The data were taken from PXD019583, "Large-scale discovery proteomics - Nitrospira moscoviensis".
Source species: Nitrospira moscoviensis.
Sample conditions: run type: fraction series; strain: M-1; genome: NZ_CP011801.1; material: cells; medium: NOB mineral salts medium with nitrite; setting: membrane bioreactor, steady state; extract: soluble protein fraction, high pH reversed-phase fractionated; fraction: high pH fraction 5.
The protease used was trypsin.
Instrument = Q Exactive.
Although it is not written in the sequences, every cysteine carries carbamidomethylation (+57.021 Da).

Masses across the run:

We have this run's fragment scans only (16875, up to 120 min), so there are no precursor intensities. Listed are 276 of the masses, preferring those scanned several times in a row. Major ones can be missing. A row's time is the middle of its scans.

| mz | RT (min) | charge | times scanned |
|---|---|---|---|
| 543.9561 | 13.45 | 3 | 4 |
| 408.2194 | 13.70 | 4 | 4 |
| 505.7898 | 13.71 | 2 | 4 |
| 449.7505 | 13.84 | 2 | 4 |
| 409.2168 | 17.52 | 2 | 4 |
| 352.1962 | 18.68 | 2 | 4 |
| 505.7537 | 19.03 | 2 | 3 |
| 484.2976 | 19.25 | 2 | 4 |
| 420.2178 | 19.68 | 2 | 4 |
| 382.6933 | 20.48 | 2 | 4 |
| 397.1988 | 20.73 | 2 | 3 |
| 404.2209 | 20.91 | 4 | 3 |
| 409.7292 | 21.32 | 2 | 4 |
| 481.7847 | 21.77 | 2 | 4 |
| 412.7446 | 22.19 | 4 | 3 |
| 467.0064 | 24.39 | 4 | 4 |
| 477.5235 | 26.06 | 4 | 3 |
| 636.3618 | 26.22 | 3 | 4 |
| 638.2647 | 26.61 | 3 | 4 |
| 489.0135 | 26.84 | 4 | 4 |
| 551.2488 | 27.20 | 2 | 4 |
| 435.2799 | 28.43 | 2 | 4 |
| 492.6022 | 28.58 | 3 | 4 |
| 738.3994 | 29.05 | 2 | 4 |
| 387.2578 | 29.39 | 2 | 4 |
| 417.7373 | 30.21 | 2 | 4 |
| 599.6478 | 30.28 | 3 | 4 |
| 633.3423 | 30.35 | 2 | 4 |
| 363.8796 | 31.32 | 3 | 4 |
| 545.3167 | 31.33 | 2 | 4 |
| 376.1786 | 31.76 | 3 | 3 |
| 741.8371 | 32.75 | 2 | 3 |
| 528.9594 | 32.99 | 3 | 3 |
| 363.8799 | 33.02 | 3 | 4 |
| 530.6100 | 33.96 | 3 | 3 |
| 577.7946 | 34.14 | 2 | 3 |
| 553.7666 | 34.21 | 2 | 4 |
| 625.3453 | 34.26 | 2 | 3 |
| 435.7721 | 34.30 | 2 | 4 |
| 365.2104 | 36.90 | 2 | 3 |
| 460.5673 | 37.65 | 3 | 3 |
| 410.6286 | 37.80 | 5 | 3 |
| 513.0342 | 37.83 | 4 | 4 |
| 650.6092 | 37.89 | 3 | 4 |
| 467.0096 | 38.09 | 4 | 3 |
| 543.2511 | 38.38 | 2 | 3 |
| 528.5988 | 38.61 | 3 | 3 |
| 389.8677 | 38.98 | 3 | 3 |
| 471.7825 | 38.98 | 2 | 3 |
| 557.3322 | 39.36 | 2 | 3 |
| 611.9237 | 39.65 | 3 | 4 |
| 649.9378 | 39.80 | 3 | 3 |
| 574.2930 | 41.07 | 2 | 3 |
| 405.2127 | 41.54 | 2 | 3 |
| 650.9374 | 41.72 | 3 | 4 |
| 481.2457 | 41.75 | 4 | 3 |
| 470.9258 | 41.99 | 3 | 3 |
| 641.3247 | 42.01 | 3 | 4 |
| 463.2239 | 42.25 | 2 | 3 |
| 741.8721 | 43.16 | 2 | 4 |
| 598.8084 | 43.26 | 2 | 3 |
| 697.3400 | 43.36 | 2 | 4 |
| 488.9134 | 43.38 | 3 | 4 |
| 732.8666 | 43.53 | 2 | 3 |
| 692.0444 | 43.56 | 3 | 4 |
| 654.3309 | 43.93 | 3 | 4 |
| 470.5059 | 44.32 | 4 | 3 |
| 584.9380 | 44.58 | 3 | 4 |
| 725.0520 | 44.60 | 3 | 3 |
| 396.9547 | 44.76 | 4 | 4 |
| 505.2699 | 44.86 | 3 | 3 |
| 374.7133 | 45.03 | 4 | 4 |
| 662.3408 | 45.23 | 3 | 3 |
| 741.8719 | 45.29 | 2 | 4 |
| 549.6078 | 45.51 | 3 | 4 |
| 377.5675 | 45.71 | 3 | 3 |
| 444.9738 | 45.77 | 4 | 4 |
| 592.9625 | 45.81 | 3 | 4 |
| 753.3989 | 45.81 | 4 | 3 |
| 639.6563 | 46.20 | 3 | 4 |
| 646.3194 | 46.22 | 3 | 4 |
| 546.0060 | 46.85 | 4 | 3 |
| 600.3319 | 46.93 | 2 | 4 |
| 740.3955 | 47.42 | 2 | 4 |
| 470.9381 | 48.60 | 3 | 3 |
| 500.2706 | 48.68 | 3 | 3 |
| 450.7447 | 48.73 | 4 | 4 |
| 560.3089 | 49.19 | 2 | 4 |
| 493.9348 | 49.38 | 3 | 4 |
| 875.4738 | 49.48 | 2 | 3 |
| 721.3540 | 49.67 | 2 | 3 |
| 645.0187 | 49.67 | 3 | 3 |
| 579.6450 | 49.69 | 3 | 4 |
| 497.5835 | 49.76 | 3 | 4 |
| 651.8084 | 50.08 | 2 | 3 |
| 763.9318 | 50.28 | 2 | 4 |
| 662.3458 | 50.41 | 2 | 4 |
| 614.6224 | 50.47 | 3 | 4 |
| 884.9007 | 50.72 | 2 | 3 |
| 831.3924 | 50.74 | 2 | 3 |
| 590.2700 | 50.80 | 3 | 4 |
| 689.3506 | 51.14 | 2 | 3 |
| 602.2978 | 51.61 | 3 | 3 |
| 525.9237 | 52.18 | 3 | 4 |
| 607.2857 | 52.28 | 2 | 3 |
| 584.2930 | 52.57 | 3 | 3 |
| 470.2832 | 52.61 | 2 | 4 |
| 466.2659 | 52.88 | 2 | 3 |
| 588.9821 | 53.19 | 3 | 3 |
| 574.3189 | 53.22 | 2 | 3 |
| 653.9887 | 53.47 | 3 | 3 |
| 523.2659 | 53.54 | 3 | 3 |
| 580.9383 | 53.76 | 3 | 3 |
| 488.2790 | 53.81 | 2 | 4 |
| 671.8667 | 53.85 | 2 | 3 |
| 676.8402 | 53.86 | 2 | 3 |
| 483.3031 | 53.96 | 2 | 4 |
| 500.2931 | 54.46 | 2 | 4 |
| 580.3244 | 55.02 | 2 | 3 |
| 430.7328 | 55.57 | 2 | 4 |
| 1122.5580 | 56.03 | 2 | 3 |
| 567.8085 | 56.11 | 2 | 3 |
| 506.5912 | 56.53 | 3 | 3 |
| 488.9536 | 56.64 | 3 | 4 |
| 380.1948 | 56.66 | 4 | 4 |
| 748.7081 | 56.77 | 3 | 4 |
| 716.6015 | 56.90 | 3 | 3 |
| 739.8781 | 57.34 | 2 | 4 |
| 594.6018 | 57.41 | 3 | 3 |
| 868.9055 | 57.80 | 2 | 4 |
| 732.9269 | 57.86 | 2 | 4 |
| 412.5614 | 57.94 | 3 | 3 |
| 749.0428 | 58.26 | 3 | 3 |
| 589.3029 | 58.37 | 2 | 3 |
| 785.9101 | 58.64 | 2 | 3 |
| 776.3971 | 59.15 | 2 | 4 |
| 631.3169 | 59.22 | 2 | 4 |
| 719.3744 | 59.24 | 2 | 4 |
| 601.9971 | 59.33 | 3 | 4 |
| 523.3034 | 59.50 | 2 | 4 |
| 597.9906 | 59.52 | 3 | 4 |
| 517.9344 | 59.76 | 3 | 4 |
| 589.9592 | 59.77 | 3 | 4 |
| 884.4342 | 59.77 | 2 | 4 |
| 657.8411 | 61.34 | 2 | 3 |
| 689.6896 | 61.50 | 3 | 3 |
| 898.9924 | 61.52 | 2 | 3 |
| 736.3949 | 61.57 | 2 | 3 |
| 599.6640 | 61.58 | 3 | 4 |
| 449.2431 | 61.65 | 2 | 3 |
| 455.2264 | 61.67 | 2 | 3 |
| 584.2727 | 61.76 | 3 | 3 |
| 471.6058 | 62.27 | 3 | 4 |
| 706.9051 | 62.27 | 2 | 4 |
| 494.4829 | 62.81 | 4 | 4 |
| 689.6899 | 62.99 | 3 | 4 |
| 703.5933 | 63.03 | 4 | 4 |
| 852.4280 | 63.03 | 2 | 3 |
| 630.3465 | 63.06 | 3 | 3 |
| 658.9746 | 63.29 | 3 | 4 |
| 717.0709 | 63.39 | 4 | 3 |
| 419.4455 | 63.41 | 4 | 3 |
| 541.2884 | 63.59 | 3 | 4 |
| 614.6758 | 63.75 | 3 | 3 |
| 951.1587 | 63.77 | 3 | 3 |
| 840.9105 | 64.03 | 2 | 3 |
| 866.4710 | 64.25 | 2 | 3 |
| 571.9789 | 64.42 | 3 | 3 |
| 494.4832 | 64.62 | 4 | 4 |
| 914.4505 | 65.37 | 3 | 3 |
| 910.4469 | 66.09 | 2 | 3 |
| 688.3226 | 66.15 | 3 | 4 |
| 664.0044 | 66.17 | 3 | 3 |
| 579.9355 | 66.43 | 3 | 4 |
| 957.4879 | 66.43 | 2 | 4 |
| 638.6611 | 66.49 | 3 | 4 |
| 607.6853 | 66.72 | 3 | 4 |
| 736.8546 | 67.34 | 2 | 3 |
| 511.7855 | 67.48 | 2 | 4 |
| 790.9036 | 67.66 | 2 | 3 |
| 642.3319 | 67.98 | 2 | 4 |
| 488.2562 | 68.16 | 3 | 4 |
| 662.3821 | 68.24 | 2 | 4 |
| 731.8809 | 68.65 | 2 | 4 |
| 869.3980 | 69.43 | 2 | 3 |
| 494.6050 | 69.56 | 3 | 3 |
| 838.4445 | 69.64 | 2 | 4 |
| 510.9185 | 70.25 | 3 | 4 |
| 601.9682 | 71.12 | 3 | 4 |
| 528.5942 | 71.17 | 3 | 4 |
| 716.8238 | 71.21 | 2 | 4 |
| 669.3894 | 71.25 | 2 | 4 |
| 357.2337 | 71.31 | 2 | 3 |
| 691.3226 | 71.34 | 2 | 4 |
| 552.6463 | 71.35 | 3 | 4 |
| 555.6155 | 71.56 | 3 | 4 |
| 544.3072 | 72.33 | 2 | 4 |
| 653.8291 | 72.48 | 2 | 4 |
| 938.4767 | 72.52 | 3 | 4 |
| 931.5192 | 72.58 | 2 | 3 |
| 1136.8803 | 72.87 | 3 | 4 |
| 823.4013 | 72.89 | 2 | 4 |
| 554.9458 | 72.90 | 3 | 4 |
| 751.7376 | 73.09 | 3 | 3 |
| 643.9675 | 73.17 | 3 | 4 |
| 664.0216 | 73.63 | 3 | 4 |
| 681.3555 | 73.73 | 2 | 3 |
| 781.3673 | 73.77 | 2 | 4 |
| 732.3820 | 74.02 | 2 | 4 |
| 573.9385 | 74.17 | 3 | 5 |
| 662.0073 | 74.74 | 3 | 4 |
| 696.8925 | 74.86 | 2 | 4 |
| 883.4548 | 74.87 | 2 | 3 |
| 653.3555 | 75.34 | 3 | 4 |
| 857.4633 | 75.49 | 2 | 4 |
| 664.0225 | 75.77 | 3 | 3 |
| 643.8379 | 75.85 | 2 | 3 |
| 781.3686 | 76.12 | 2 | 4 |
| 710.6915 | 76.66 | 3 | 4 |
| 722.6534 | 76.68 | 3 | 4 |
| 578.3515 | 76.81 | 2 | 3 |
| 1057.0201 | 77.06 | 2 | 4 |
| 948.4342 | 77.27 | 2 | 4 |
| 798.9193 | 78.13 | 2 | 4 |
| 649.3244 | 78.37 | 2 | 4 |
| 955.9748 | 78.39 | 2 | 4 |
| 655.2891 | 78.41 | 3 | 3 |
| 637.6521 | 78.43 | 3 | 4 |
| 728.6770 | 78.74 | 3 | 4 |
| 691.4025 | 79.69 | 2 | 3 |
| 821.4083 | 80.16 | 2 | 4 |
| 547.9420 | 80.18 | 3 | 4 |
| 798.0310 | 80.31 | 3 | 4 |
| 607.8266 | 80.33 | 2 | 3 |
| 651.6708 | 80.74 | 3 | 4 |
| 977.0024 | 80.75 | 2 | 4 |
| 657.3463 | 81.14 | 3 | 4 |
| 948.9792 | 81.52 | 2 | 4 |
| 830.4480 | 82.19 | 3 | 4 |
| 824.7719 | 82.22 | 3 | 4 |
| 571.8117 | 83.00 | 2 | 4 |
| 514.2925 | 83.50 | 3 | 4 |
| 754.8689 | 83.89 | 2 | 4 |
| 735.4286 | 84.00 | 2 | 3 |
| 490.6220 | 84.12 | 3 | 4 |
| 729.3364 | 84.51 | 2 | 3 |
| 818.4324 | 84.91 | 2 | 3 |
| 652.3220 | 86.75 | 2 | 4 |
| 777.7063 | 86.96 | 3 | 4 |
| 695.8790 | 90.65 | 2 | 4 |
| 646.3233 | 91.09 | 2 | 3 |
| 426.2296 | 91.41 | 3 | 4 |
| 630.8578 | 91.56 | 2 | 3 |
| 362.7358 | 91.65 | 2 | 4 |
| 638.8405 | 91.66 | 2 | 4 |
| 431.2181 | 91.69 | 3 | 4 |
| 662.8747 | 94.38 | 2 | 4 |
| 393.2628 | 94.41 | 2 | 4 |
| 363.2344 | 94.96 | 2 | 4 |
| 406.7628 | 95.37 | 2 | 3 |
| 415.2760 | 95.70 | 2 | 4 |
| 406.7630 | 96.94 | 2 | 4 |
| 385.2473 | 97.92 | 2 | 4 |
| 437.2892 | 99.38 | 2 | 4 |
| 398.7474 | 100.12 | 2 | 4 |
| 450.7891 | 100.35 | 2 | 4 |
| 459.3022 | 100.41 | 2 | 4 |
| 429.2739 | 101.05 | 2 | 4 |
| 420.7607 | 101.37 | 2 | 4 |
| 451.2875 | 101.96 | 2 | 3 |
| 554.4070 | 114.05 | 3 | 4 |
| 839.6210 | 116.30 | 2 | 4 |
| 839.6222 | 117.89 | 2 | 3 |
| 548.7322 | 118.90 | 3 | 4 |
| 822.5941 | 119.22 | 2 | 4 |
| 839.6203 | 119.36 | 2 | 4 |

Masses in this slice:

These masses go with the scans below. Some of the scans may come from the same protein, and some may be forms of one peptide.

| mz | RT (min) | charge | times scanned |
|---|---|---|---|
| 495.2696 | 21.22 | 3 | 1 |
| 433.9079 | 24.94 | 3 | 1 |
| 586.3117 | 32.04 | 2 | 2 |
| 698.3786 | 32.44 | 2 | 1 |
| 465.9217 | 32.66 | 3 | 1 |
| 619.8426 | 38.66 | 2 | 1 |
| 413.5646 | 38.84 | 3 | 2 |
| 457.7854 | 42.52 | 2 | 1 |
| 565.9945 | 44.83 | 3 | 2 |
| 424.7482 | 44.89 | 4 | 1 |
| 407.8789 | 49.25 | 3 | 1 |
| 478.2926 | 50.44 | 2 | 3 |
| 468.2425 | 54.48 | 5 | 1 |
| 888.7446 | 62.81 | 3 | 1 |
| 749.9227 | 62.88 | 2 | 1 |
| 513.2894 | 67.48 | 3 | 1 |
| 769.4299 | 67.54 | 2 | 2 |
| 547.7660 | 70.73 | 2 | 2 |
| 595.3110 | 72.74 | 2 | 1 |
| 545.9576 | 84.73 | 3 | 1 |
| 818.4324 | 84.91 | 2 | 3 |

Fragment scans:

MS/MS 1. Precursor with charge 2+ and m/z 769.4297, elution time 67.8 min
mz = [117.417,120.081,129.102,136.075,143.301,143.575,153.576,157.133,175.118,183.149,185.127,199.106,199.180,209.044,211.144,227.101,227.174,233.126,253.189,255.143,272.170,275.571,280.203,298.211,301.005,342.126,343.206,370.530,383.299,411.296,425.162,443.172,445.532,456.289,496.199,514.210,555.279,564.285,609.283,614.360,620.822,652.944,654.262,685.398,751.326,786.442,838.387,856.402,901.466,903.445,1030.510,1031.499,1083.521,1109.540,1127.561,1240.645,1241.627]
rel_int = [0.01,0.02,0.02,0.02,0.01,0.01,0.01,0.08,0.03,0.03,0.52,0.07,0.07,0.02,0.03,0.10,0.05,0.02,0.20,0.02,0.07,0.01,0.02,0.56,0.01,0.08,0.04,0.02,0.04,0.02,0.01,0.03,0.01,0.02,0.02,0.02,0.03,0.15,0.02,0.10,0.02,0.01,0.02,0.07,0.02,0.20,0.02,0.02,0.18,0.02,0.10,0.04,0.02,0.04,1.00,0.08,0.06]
Peak labels: a2 157.133 | y1 175.118 | internal-LP-CO 183.149 | b2 185.127 | internal-PE-CO 199.106 | internal-IL-CO 199.180 | internal-LP 211.144 | internal-PE 227.101 | internal-IL 227.174 | y2-NH3 255.143 | y2 272.170 | b3-H2O 280.203 | b3 298.211 | internal-PED 342.126 | y3 343.206 | a4 383.299 | b4 411.296 | internal-PEDT 443.172 | y4 456.289 | internal-PEDTA 514.210 | y11-H2O²⁺ 555.279 | y11²⁺ 564.285 | y6 614.360 | y12²⁺ 620.822 | y7 685.398 | y8 786.442 | y9 901.466 | y10 1030.510 | y11 1127.561 | y12 1240.645
Possible identities:
#1 LAILPEDTAGTLAPR | high

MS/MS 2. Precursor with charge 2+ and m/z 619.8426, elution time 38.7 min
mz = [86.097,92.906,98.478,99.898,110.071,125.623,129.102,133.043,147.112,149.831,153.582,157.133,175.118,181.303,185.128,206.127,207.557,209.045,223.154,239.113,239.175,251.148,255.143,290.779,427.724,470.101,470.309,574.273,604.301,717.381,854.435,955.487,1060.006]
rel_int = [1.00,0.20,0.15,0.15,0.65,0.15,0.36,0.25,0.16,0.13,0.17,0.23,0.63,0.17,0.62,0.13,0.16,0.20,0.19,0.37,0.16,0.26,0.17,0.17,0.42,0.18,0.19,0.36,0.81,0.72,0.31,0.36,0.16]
Peak labels: imm(L/I) 86.097 | imm(H) 110.071 | a2 157.133 | y1 175.118 | b2 185.128 | internal-HL-CO 223.154 | internal-TH 239.113 | internal-HL 251.148 | y7²⁺ 427.724 | y5 604.301 | y6 717.381 | y7 854.435 | y8 955.487
Possible identities:
#1 LAVTHLSLNDR | high

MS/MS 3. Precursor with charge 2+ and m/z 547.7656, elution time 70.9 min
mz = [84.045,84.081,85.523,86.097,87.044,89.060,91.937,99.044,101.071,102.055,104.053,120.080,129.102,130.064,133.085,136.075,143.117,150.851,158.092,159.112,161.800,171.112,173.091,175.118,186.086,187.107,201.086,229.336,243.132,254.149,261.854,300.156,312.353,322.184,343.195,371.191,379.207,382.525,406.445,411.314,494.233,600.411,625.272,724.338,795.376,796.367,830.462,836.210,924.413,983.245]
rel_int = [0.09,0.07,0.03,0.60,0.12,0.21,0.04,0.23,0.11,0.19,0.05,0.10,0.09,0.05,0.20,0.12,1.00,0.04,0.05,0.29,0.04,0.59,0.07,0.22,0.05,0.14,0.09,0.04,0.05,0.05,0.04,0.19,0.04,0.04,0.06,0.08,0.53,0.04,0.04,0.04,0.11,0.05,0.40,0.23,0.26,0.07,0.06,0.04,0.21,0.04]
Peak labels: imm(E-H2O) 84.045 | imm(L/I) 86.097 | imm(E) 102.055 | imm(M) 104.053 | imm(F) 120.080 | a2 143.117 | y1-NH3 158.092 | b2 171.112 | internal-EA-CO 173.091 | y1 175.118 | internal-EA 201.086 | internal-LE 243.132 | b3 300.156 | y2 322.184 | a4 343.195 | b4 371.191 | y3 379.207 | y4 494.233 | y5 625.272 | y6 724.338 | y7 795.376 | y8 924.413
Possible identities:
#1 GLEAVMDGFR | high

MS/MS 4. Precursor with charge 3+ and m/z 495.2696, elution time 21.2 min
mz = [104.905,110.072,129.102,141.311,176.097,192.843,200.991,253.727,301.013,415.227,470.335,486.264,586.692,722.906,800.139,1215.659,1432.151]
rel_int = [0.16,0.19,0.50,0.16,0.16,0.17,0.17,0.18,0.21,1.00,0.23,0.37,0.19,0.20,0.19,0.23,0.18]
Peak labels: imm(H) 110.072 | y1-H2O 129.102 | y4 415.227 | y5 486.264
Possible identities:
#1 KHYVTAANLAPGNK | low

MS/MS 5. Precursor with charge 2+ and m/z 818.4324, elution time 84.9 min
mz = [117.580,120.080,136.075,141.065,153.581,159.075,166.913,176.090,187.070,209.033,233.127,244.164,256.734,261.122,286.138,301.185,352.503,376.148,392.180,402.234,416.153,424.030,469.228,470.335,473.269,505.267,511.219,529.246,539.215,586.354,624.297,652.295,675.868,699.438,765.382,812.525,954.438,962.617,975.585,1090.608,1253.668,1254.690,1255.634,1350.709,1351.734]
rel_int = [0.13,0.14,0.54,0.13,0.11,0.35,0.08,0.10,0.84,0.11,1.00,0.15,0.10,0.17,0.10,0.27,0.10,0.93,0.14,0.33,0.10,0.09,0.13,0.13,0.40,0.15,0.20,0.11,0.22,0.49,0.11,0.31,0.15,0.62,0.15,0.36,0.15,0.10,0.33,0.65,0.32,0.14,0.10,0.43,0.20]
Peak labels: imm(Y) 136.075 | a2 159.075 | b2 187.070 | internal-PY-CO 233.127 | y2 244.164 | internal-PY 261.122 | b3 286.138 | y3 301.185 | internal-PYD 376.148 | internal-DYL 392.180 | y4 402.234 | y5 473.269 | internal-DYLI 505.267 | internal-PYDY 539.215 | y6 586.354 | internal-PYDYL 652.295 | y12²⁺ 675.868 | y7 699.438 | internal-PYDYLI 765.382 | y8 812.525 | y9 975.585 | y10 1090.608 | y11 1253.668 | y12 1350.709
Possible identities:
#1 GEVPYDYLIIATGPK | high

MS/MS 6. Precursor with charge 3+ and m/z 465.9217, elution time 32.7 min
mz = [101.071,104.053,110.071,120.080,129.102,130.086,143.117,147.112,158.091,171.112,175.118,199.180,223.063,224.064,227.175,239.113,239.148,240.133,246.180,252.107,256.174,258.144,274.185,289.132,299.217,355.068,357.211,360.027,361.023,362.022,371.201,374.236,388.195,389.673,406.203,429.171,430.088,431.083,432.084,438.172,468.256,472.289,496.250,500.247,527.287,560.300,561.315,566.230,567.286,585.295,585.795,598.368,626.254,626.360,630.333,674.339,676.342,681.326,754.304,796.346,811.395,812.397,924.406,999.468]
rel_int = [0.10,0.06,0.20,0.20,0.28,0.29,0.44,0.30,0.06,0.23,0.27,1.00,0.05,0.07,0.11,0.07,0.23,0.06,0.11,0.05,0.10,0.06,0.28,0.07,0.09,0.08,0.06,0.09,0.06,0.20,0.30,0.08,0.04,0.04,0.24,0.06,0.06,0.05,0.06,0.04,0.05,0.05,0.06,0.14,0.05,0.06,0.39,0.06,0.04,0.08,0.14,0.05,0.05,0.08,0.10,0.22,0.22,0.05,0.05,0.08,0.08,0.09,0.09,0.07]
Peak labels: imm(Q) 101.071 | imm(H) 110.071 | y1-H2O 129.102 | y1-NH3 130.086 | y1 147.112 | a2 199.180 | b2 227.175 | internal-GLS-H2O 240.133 | y2 246.180 | internal-GLS 258.144 | y3-NH3 357.211 | y3 374.236 | y7²⁺ 406.203 | internal-NADQ 429.171 | internal-HNAD 438.172 | y9²⁺ 500.247 | y5 560.300 | b11-NH3²⁺ 567.286 | y11²⁺ 585.295 | y6 674.339 | y7 811.395 | y9 999.468
Possible identities:
#1 LIGLSTHNADQVK | high

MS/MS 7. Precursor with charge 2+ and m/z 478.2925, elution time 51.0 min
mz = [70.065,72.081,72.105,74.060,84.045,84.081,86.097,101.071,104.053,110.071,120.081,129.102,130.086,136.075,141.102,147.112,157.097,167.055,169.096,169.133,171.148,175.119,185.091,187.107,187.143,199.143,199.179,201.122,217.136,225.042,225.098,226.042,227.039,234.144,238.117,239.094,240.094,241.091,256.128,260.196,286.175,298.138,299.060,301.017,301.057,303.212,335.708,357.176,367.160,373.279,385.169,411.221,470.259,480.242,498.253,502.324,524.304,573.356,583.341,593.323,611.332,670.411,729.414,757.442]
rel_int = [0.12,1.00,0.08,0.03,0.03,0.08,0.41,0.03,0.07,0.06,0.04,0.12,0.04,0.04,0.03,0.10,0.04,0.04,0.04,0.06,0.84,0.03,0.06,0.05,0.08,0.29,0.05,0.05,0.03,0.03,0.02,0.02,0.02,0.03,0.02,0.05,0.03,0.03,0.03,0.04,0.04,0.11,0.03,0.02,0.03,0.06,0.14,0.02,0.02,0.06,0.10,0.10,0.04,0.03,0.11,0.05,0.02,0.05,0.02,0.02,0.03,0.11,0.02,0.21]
Peak labels: imm(P) 70.065 | imm(V) 72.081 | imm(E-H2O) 84.045 | imm(K-NH3) 84.081 | imm(L/I) 86.097 | y1-H2O 129.102 | y1-NH3 130.086 | internal-PA-CO 141.102 | y1 147.112 | internal-SP-CO 157.097 | internal-PA 169.096 | a2 171.148 | internal-SP 185.091 | internal-VS 187.107 | b2 199.143 | internal-SPA-H2O 238.117 | internal-SPA 256.128 | y2 260.196 | b3 286.175 | internal-PAE 298.138 | y6²⁺ 335.708 | y3 373.279 | internal-SPAE 385.169 | internal-PAEL 411.221 | y4 502.324 | internal-PAELL 524.304 | y5 573.356 | y6 670.411 | y7 757.442
Possible identities:
#1 VVSPAELLK | high

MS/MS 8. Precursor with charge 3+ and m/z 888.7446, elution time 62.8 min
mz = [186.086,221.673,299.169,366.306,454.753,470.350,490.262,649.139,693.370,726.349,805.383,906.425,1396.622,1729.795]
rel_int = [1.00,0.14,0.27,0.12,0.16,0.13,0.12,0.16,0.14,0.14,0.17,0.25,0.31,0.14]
Peak labels: b2 186.086 | b3 299.169 | y4 490.262 | y7 805.383 | y8 906.425 | y13 1396.622
Possible identities:
#1 GQIITM[+15.9949]TCPHIGNYGVTAEDVESR | fairly high

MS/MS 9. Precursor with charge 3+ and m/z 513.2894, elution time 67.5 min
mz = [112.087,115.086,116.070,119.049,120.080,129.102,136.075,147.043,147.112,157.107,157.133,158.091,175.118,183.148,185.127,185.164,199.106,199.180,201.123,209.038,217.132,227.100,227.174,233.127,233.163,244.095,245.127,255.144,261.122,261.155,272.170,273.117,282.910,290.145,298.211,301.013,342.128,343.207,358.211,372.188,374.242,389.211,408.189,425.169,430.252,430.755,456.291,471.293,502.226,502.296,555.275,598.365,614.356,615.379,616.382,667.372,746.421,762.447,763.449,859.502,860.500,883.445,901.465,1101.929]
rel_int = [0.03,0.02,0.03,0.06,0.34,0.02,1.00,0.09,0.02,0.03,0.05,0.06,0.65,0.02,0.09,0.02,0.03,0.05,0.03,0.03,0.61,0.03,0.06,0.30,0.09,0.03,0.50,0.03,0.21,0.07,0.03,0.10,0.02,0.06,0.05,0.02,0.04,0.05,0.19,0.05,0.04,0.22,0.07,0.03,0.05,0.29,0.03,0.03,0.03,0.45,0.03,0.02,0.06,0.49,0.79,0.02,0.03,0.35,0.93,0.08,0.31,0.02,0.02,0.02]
The same neutral mass as scan 1, at another charge and at about the same time. Shared peaks include scan 1's b2, b3, y1, y2, y3, y4, y6 and y9.
Peak labels: imm(R-NH3) 112.087 | y1-H2O 157.107 | a2 157.133 | y1-NH3 158.091 | y1 175.118 | b2 185.127 | y2-NH3 255.144 | y2 272.170 | b3 298.211 | y3 343.207 | y4 456.291 | y11-H2O²⁺ 555.275 | y6 614.356 | y9 901.465
Possible identities:
#1 LAILPEDTAGTLAPR | fairly high
Further peaks fit a co-eluting peptide: YPFLLVDR/2 at m/z 511.78, with b2 261.122 | y2 290.145 | y3 389.211 | b3 408.189 | y4 502.296 | y5 615.379 | y6 762.447 | y7 859.502

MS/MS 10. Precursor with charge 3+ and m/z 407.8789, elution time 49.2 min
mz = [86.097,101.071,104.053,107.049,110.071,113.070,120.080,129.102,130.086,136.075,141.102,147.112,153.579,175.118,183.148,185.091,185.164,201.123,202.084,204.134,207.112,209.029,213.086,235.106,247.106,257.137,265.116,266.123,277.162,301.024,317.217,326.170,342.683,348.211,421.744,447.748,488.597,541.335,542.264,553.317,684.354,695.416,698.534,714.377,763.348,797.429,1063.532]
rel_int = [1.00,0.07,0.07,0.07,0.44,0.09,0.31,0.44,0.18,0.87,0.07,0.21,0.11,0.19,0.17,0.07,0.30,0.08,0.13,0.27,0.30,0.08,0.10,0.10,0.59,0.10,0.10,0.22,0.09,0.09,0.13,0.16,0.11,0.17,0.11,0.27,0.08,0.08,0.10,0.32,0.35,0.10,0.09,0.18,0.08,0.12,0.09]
Peak labels: imm(L/I) 86.097 | imm(Q) 101.071 | imm(H) 110.071 | imm(F) 120.080 | y1-H2O 129.102 | y1-NH3 130.086 | imm(Y) 136.075 | y1 147.112 | y2 204.134 | internal-SF-CO 207.112 | internal-SF 235.106 | a2 265.116 | internal-HQ 266.123 | y3 317.217 | y6²⁺ 348.211 | y7²⁺ 421.744 | y5-NH3 541.335 | y6 695.416
Possible identities:
#1 EYSFHQILGK | high

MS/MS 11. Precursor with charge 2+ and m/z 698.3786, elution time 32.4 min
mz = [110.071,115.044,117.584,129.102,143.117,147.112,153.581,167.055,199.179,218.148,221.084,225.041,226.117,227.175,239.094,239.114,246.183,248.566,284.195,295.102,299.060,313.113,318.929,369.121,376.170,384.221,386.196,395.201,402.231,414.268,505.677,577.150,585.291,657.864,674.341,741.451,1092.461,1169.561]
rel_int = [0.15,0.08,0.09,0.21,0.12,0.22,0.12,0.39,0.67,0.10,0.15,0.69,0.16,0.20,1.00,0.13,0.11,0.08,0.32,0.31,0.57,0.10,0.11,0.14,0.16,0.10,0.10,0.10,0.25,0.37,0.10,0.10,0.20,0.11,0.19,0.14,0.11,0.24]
Same neutral mass as scan 6, at another charge and at about the same time. The peaks in common include scan 6's b2, y1, y2, y6 and y11²⁺.
Peak labels: imm(H) 110.071 | y1-H2O 129.102 | y1 147.112 | a2 199.179 | b2 227.175 | y2 246.183 | b3 284.195 | y11²⁺ 585.291 | y6 674.341
Possible identities:
#1 LIGLSTHNADQVK | fairly high

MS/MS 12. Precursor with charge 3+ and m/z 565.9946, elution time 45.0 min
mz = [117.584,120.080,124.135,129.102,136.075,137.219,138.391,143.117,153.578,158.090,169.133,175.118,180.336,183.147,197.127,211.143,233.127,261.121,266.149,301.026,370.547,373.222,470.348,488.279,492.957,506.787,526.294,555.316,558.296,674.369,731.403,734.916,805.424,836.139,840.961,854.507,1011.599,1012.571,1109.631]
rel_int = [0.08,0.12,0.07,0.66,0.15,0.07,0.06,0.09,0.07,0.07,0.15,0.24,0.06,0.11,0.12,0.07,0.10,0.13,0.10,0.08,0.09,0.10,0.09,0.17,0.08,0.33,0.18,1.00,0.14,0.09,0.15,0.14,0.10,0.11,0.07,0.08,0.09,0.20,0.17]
Peak labels: imm(Y) 136.075 | y1-NH3 158.090 | internal-PV-CO 169.133 | y1 175.118 | internal-PV 197.127 | b2-NH3 211.143 | internal-YP-CO 233.127 | internal-YP 261.121 | internal-PPA 266.149 | b3-H2O 373.222 | b4 488.279 | y9²⁺ 506.787 | y10²⁺ 555.316 | y6 731.403 | y13²⁺ 734.916 | y9 1012.571 | y10 1109.631
Possible identities:
#1 KVYPVPPAIDKEIAR | fairly high

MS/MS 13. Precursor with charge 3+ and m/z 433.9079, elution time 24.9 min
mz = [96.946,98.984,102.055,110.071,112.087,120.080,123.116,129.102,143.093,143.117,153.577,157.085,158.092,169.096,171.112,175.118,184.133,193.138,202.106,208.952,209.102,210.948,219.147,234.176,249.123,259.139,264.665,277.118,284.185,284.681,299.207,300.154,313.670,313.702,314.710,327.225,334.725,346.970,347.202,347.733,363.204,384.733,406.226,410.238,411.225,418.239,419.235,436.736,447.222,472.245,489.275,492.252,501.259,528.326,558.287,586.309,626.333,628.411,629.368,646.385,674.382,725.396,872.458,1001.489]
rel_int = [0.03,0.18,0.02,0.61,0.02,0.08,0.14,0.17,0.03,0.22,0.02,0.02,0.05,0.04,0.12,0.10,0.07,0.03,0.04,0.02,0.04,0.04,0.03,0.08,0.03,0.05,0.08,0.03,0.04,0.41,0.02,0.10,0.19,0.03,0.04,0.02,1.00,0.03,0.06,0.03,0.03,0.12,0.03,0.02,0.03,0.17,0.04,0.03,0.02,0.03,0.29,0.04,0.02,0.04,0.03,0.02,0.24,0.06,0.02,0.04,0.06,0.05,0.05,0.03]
Peak labels: imm(E) 102.055 | imm(H) 110.071 | imm(R-NH3) 112.087 | imm(F) 120.080 | internal-GI-CO 143.117 | y1-NH3 158.092 | b2-NH3 169.096 | internal-GI 171.112 | y1 175.118 | internal-HA 209.102 | internal-EF-CO 249.123 | y2-NH3 259.139 | internal-EF 277.118 | b3 299.207 | internal-GIE 300.154 | y6²⁺ 313.670 | y3 347.202 | y7²⁺ 363.204 | b7²⁺ 406.226 | b4-H2O 410.238 | b4-NH3 411.225 | y4 418.239 | y8²⁺ 436.736 | internal-GIEF 447.222 | y5-NH3 472.245 | y5 489.275 | y9-H2O²⁺ 492.252 | y9²⁺ 501.259 | b5-NH3 558.287 | y11²⁺ 586.309 | y6 626.333 | a6 646.385 | b6 674.382 | y7 725.396
Possible identities:
#1 KGIEFVHAAATR | high

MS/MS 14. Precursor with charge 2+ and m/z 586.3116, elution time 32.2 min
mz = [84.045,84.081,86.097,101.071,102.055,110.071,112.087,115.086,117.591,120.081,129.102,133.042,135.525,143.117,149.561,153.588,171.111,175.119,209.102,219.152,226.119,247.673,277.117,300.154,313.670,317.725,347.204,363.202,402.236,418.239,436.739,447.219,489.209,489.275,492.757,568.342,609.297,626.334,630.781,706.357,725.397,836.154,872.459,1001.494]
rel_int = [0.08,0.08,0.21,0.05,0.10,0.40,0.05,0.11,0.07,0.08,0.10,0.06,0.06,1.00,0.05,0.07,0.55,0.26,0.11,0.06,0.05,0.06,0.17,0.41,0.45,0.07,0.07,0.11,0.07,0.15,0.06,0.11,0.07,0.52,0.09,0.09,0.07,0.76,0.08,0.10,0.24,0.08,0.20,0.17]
Compared with scan 13, this peptide measures about 128.09 Da lighter. Recurring here: scan 13's y3, y4, y5, y6, y6²⁺, y7, y7²⁺ and y8²⁺. Shifted by that mass: scan 13's b3 to 171.111 (b2 here).
Peak labels: imm(E-H2O) 84.045 | imm(L/I) 86.097 | imm(E) 102.055 | imm(H) 110.071 | imm(R-NH3) 112.087 | imm(F) 120.081 | a2 143.117 | b2 171.111 | y1 175.119 | internal-HA 209.102 | internal-EF 277.117 | b3 300.154 | y6²⁺ 313.670 | y3 347.204 | y7²⁺ 363.202 | y4 418.239 | y8²⁺ 436.739 | b4 447.219 | y5 489.275 | y6-NH3 609.297 | y6 626.334 | y7 725.397 | y8 872.459
Possible identities:
#1 GIEFVHAAATR | high

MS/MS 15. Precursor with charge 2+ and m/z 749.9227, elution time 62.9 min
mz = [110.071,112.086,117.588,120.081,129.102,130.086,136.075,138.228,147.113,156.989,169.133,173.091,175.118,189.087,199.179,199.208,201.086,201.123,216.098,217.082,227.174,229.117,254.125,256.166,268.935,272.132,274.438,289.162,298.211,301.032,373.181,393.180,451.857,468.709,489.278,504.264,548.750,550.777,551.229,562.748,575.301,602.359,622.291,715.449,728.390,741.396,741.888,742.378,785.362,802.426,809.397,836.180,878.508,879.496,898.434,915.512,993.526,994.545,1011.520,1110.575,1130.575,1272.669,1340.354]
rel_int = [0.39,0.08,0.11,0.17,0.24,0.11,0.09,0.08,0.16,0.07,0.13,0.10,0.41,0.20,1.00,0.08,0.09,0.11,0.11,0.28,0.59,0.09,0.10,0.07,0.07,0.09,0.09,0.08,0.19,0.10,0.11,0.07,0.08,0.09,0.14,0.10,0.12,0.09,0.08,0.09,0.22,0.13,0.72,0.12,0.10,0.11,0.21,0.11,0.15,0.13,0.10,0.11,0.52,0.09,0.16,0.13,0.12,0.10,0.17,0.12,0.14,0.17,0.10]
Peak labels: y1-H2O 129.102 | y1-NH3 130.086 | y1 147.113 | a2 199.179 | b2 227.174 | internal-IAA 256.166 | b3 298.211 | y4 504.264 | y5 575.301 | y7 802.426 | y8 915.512 | y12 1272.669
Possible identities:
#1 IIAATNLNLAEEVK | high

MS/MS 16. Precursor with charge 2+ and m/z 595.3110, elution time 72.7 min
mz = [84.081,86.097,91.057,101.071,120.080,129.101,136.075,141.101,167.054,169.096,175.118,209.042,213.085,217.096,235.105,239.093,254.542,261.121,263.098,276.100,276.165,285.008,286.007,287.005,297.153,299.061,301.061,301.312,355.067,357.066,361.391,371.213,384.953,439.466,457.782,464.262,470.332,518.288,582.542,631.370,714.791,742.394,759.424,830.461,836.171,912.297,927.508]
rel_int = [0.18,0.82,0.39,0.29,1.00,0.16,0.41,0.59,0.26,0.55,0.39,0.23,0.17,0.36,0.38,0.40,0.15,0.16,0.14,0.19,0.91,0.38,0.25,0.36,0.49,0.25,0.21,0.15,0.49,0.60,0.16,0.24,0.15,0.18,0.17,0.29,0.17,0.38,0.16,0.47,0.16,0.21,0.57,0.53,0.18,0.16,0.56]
Peak labels: imm(L/I) 86.097 | imm(Q) 101.071 | imm(F) 120.080 | internal-PA-CO 141.101 | internal-PA 169.096 | y1 175.118 | internal-DP 213.085 | a2 235.105 | b2 263.098 | y2 276.165 | internal-PAQ 297.153 | y6-H2O²⁺ 371.213 | y8²⁺ 464.262 | y4 518.288 | y5 631.370 | y6-NH3 742.394 | y6 759.424 | y7 830.461 | y8 927.508
Possible identities:
#1 FDPAQILETR | high

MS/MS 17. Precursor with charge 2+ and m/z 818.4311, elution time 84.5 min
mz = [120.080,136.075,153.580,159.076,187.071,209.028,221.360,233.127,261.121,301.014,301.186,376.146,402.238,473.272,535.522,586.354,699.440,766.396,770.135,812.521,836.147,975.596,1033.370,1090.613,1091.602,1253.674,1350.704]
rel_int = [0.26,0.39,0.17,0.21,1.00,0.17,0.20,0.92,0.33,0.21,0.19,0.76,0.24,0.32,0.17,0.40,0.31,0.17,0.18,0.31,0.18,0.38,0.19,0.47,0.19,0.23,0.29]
The same precursor as scan 5 and at about the same time. Recurring here: scan 5's y3, y4, y5, y6, y7, y8, y10 and y11.
Peak labels: imm(Y) 136.075 | a2 159.076 | b2 187.071 | internal-PY-CO 233.127 | internal-PY 261.121 | y3 301.186 | y4 402.238 | y5 473.272 | y6 586.354 | y7 699.440 | y8 812.521 | y10 1090.613 | y11 1253.674
Possible identities:
#1 GEVPYDYLIIATGPK | high

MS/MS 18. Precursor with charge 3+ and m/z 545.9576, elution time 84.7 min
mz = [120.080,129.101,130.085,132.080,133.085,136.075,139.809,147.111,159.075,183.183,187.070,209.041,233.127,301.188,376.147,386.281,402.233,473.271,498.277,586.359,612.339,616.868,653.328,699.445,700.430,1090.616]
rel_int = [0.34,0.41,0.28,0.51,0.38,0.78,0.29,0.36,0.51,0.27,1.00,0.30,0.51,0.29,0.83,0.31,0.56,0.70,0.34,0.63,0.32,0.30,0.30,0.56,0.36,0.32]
The same neutral mass as scan 5, in a different charge state and at about the same time. Recurring here: that scan's b2, y3, y4, y5, y6, y7 and y10.
Peak labels: y1-H2O 129.101 | y1-NH3 130.085 | imm(Y) 136.075 | y1 147.111 | a2 159.075 | b2 187.070 | y3 301.188 | internal-PYD 376.147 | y4 402.233 | y5 473.271 | y6 586.359 | y7 699.445 | y10 1090.616
Possible identities:
#1 GEVPYDYLIIATGPK | high

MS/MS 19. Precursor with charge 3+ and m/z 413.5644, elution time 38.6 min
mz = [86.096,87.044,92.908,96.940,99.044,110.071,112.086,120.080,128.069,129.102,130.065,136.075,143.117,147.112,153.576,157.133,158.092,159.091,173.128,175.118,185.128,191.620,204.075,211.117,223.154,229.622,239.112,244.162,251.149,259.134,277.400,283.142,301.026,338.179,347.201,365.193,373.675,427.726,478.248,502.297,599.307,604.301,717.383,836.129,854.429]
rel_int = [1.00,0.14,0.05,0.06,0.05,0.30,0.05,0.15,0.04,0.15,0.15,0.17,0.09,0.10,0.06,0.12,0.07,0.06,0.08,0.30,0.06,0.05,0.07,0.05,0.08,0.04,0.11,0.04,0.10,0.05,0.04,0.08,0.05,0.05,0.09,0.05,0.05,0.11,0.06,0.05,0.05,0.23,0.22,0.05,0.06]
Same neutral mass as scan 2, in a different charge state and at about the same time. Shared peaks include scan 2's b2, y1, y5, y6 and y7²⁺.
Peak labels: imm(L/I) 86.096 | imm(H) 110.071 | imm(R-NH3) 112.086 | a2 157.133 | y1-NH3 158.092 | y1 175.118 | b2 185.128 | internal-TH-CO 211.117 | internal-HL-CO 223.154 | internal-TH 239.112 | internal-HL 251.149 | internal-VTH 338.179 | y7²⁺ 427.726 | y8²⁺ 478.248 | y5 604.301 | y6 717.383
Possible identities:
#1 LAVTHLSLNDR | high

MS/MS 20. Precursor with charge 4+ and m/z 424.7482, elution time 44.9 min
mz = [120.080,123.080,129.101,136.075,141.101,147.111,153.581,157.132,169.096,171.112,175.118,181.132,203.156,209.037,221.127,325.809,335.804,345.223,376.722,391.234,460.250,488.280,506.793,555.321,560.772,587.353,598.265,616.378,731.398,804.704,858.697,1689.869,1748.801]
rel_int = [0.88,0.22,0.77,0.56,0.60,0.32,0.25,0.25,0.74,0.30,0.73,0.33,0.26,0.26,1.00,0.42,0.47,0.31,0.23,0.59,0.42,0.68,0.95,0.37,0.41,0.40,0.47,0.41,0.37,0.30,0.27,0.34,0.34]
The same neutral mass as scan 12, in a different charge state and at about the same time. Shared peaks include scan 12's b4, y1, y6, y9²⁺ and y10²⁺.
Peak labels: imm(Y) 136.075 | y1 175.118 | b3 391.234 | b4 488.280 | y9²⁺ 506.793 | y10²⁺ 555.321 | b5 587.353 | y5 616.378 | y6 731.398
Possible identities:
#1 KVYPVPPAIDKEIAR | high

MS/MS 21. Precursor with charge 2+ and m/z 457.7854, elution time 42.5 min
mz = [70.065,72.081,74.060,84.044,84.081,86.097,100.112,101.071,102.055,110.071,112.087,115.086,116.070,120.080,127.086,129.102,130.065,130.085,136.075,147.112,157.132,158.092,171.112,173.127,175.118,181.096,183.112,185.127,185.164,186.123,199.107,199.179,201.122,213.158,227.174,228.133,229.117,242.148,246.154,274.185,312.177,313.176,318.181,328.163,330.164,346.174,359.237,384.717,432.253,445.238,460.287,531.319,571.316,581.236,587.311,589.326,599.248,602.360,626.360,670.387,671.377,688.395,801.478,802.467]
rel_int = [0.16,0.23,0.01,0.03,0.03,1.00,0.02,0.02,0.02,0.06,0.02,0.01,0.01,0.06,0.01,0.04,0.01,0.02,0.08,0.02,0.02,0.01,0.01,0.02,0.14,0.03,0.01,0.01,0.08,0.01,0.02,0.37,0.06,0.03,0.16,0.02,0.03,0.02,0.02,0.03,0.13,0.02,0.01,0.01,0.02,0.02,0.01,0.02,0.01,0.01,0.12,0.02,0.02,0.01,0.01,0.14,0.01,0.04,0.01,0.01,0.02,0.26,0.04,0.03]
Peak labels: imm(V) 72.081 | imm(T) 74.060 | imm(E-H2O) 84.044 | imm(L/I) 86.097 | imm(E) 102.055 | imm(R-NH3) 112.087 | internal-IA-CO 157.132 | y1-NH3 158.092 | y1 175.118 | internal-IA 185.127 | internal-LV-CO 185.164 | a2 199.179 | internal-VE-CO 201.122 | internal-LV 213.158 | b2 227.174 | internal-VE 229.117 | y2 246.154 | internal-VET 330.164 | y3 359.237 | y4 460.287 | y5-H2O 571.316 | y5 589.326 | y6-H2O 670.387 | y6 688.395 | y7 801.478
Possible identities:
#1 LLVETIAR | high

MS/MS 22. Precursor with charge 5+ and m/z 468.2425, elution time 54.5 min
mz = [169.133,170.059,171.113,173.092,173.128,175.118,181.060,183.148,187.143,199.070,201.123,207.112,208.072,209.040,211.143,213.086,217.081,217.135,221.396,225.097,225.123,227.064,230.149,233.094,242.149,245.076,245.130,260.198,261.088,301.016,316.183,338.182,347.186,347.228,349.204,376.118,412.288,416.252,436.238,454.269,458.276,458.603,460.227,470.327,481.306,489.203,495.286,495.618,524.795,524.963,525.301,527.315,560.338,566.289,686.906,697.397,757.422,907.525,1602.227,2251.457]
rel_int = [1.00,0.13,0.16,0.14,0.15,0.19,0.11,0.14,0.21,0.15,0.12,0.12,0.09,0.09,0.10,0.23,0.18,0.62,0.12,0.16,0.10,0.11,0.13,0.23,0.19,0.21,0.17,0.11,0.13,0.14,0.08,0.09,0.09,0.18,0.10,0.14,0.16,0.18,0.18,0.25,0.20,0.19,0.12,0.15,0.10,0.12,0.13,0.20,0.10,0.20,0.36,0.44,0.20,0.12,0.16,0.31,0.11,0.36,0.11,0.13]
Peak labels: a2 217.135 | b2 245.130 | y2 260.198 | internal-HSI 338.182 | y3 347.228 | y6²⁺ 349.204 | internal-MED 376.118 | y8²⁺ 454.269 | y12³⁺ 458.276 | b4 489.203 | y14³⁺ 524.963 | y14³⁺ iso1 525.301 | y5 560.338 | y12²⁺ 686.906 | y6 697.397 | y8 907.525
Possible identities:
#1 LMEDEFAEHSIKPIHNVSIK | fairly high

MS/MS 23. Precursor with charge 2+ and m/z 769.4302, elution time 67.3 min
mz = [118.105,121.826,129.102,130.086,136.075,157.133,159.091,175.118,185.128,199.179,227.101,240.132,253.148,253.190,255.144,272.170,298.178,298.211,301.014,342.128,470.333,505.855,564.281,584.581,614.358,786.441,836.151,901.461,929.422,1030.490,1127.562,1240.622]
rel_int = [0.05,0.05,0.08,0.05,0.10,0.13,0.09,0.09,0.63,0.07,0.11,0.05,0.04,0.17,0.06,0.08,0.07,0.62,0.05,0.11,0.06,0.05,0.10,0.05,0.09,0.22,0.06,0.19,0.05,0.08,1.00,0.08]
The same neutral mass as scan 9, at another charge and at about the same time. The peaks in common include scan 9's b2, b3, y1, y2, y6 and y9.
Peak labels: a2 157.133 | y1 175.118 | b2 185.128 | internal-PE 227.101 | y2-NH3 255.144 | y2 272.170 | b3 298.211 | internal-PED 342.128 | y11²⁺ 564.281 | y6 614.358 | y8 786.441 | y9 901.461 | y11 1127.562
Possible identities:
#1 LAILPEDTAGTLAPR | high

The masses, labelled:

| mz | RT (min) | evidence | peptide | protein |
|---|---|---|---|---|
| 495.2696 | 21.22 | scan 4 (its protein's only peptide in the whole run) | KHYVTAANLAPGNK (uncertain) | Uncharacterized protein (A0A0K2GCT6), if the peptide is right (rests on one peptide) |
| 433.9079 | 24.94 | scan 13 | KGIEFVHAAATR | sqr |
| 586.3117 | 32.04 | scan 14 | GIEFVHAAATR | sqr |
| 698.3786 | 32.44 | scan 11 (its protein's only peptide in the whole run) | LIGLSTHNADQVK | thiE (rests on one peptide) |
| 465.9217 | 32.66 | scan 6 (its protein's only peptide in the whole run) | LIGLSTHNADQVK | thiE (rests on one peptide) |
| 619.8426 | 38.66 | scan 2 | LAVTHLSLNDR | carA |
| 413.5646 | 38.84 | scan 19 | LAVTHLSLNDR | carA |
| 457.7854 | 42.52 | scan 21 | LLVETIAR | fmt |
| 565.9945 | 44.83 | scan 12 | KVYPVPPAIDKEIAR | ahcY |
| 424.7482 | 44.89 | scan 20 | KVYPVPPAIDKEIAR | ahcY |
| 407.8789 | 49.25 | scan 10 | EYSFHQILGK | zraR |
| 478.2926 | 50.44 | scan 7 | VVSPAELLK | Haem-binding uptake Tiki superfamily ChaN domain-containing protein (A0A0K2G6V1) |
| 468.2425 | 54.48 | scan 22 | LMEDEFAEHSIKPIHNVSIK | sqr |
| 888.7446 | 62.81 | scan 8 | GQIITM[+15.9949]TCPHIGNYGVTAEDVESR | carA |
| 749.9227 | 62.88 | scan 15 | IIAATNLNLAEEVK | zraR |
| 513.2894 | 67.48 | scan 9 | LAILPEDTAGTLAPR | fmt |
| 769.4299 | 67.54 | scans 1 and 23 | LAILPEDTAGTLAPR | fmt |
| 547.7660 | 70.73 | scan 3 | GLEAVMDGFR | ahcY |
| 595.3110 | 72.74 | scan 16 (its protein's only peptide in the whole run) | FDPAQILETR | Formimidoyltransferase-cyclodeaminase (A0A0K2GIX2) (rests on one peptide) |
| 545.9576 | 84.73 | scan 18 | GEVPYDYLIIATGPK | sqr |
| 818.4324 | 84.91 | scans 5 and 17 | GEVPYDYLIIATGPK | sqr |

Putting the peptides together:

- Scans 1, 9, 21 and 23: 2 peptides of Methionyl-tRNA formyltransferase (fmt, A0A0K2G7B3). These scans cover residues 148-162 and 170-177 of its 308 residues.
- Scans 2, 8 and 19: 2 peptides of Carbamoyl phosphate synthase small chain (carA, A0A0K2GGG2). These scans cover residues 49-72 and 338-348 of its 392 residues.
- Scans 3, 12 and 20: 2 peptides of Adenosylhomocysteinase (ahcY, A0A0K2G8F8). These scans cover residues 243-252 and 376-390 of its 418 residues.
- Scans 5, 13, 14, 17, 18 and 22: 4 peptides of Sulfide-quinone reductase (sqr, A0A0K2GHC5). These scans cover residues 69-80, 93-107 and 207-226 of its 415 residues.
- Scans 10 and 15: 2 peptides of Transcriptional regulatory protein ZraR (zraR, A0A0K2GHG5). These scans cover residues 142-151 and 284-297 of its 459 residues.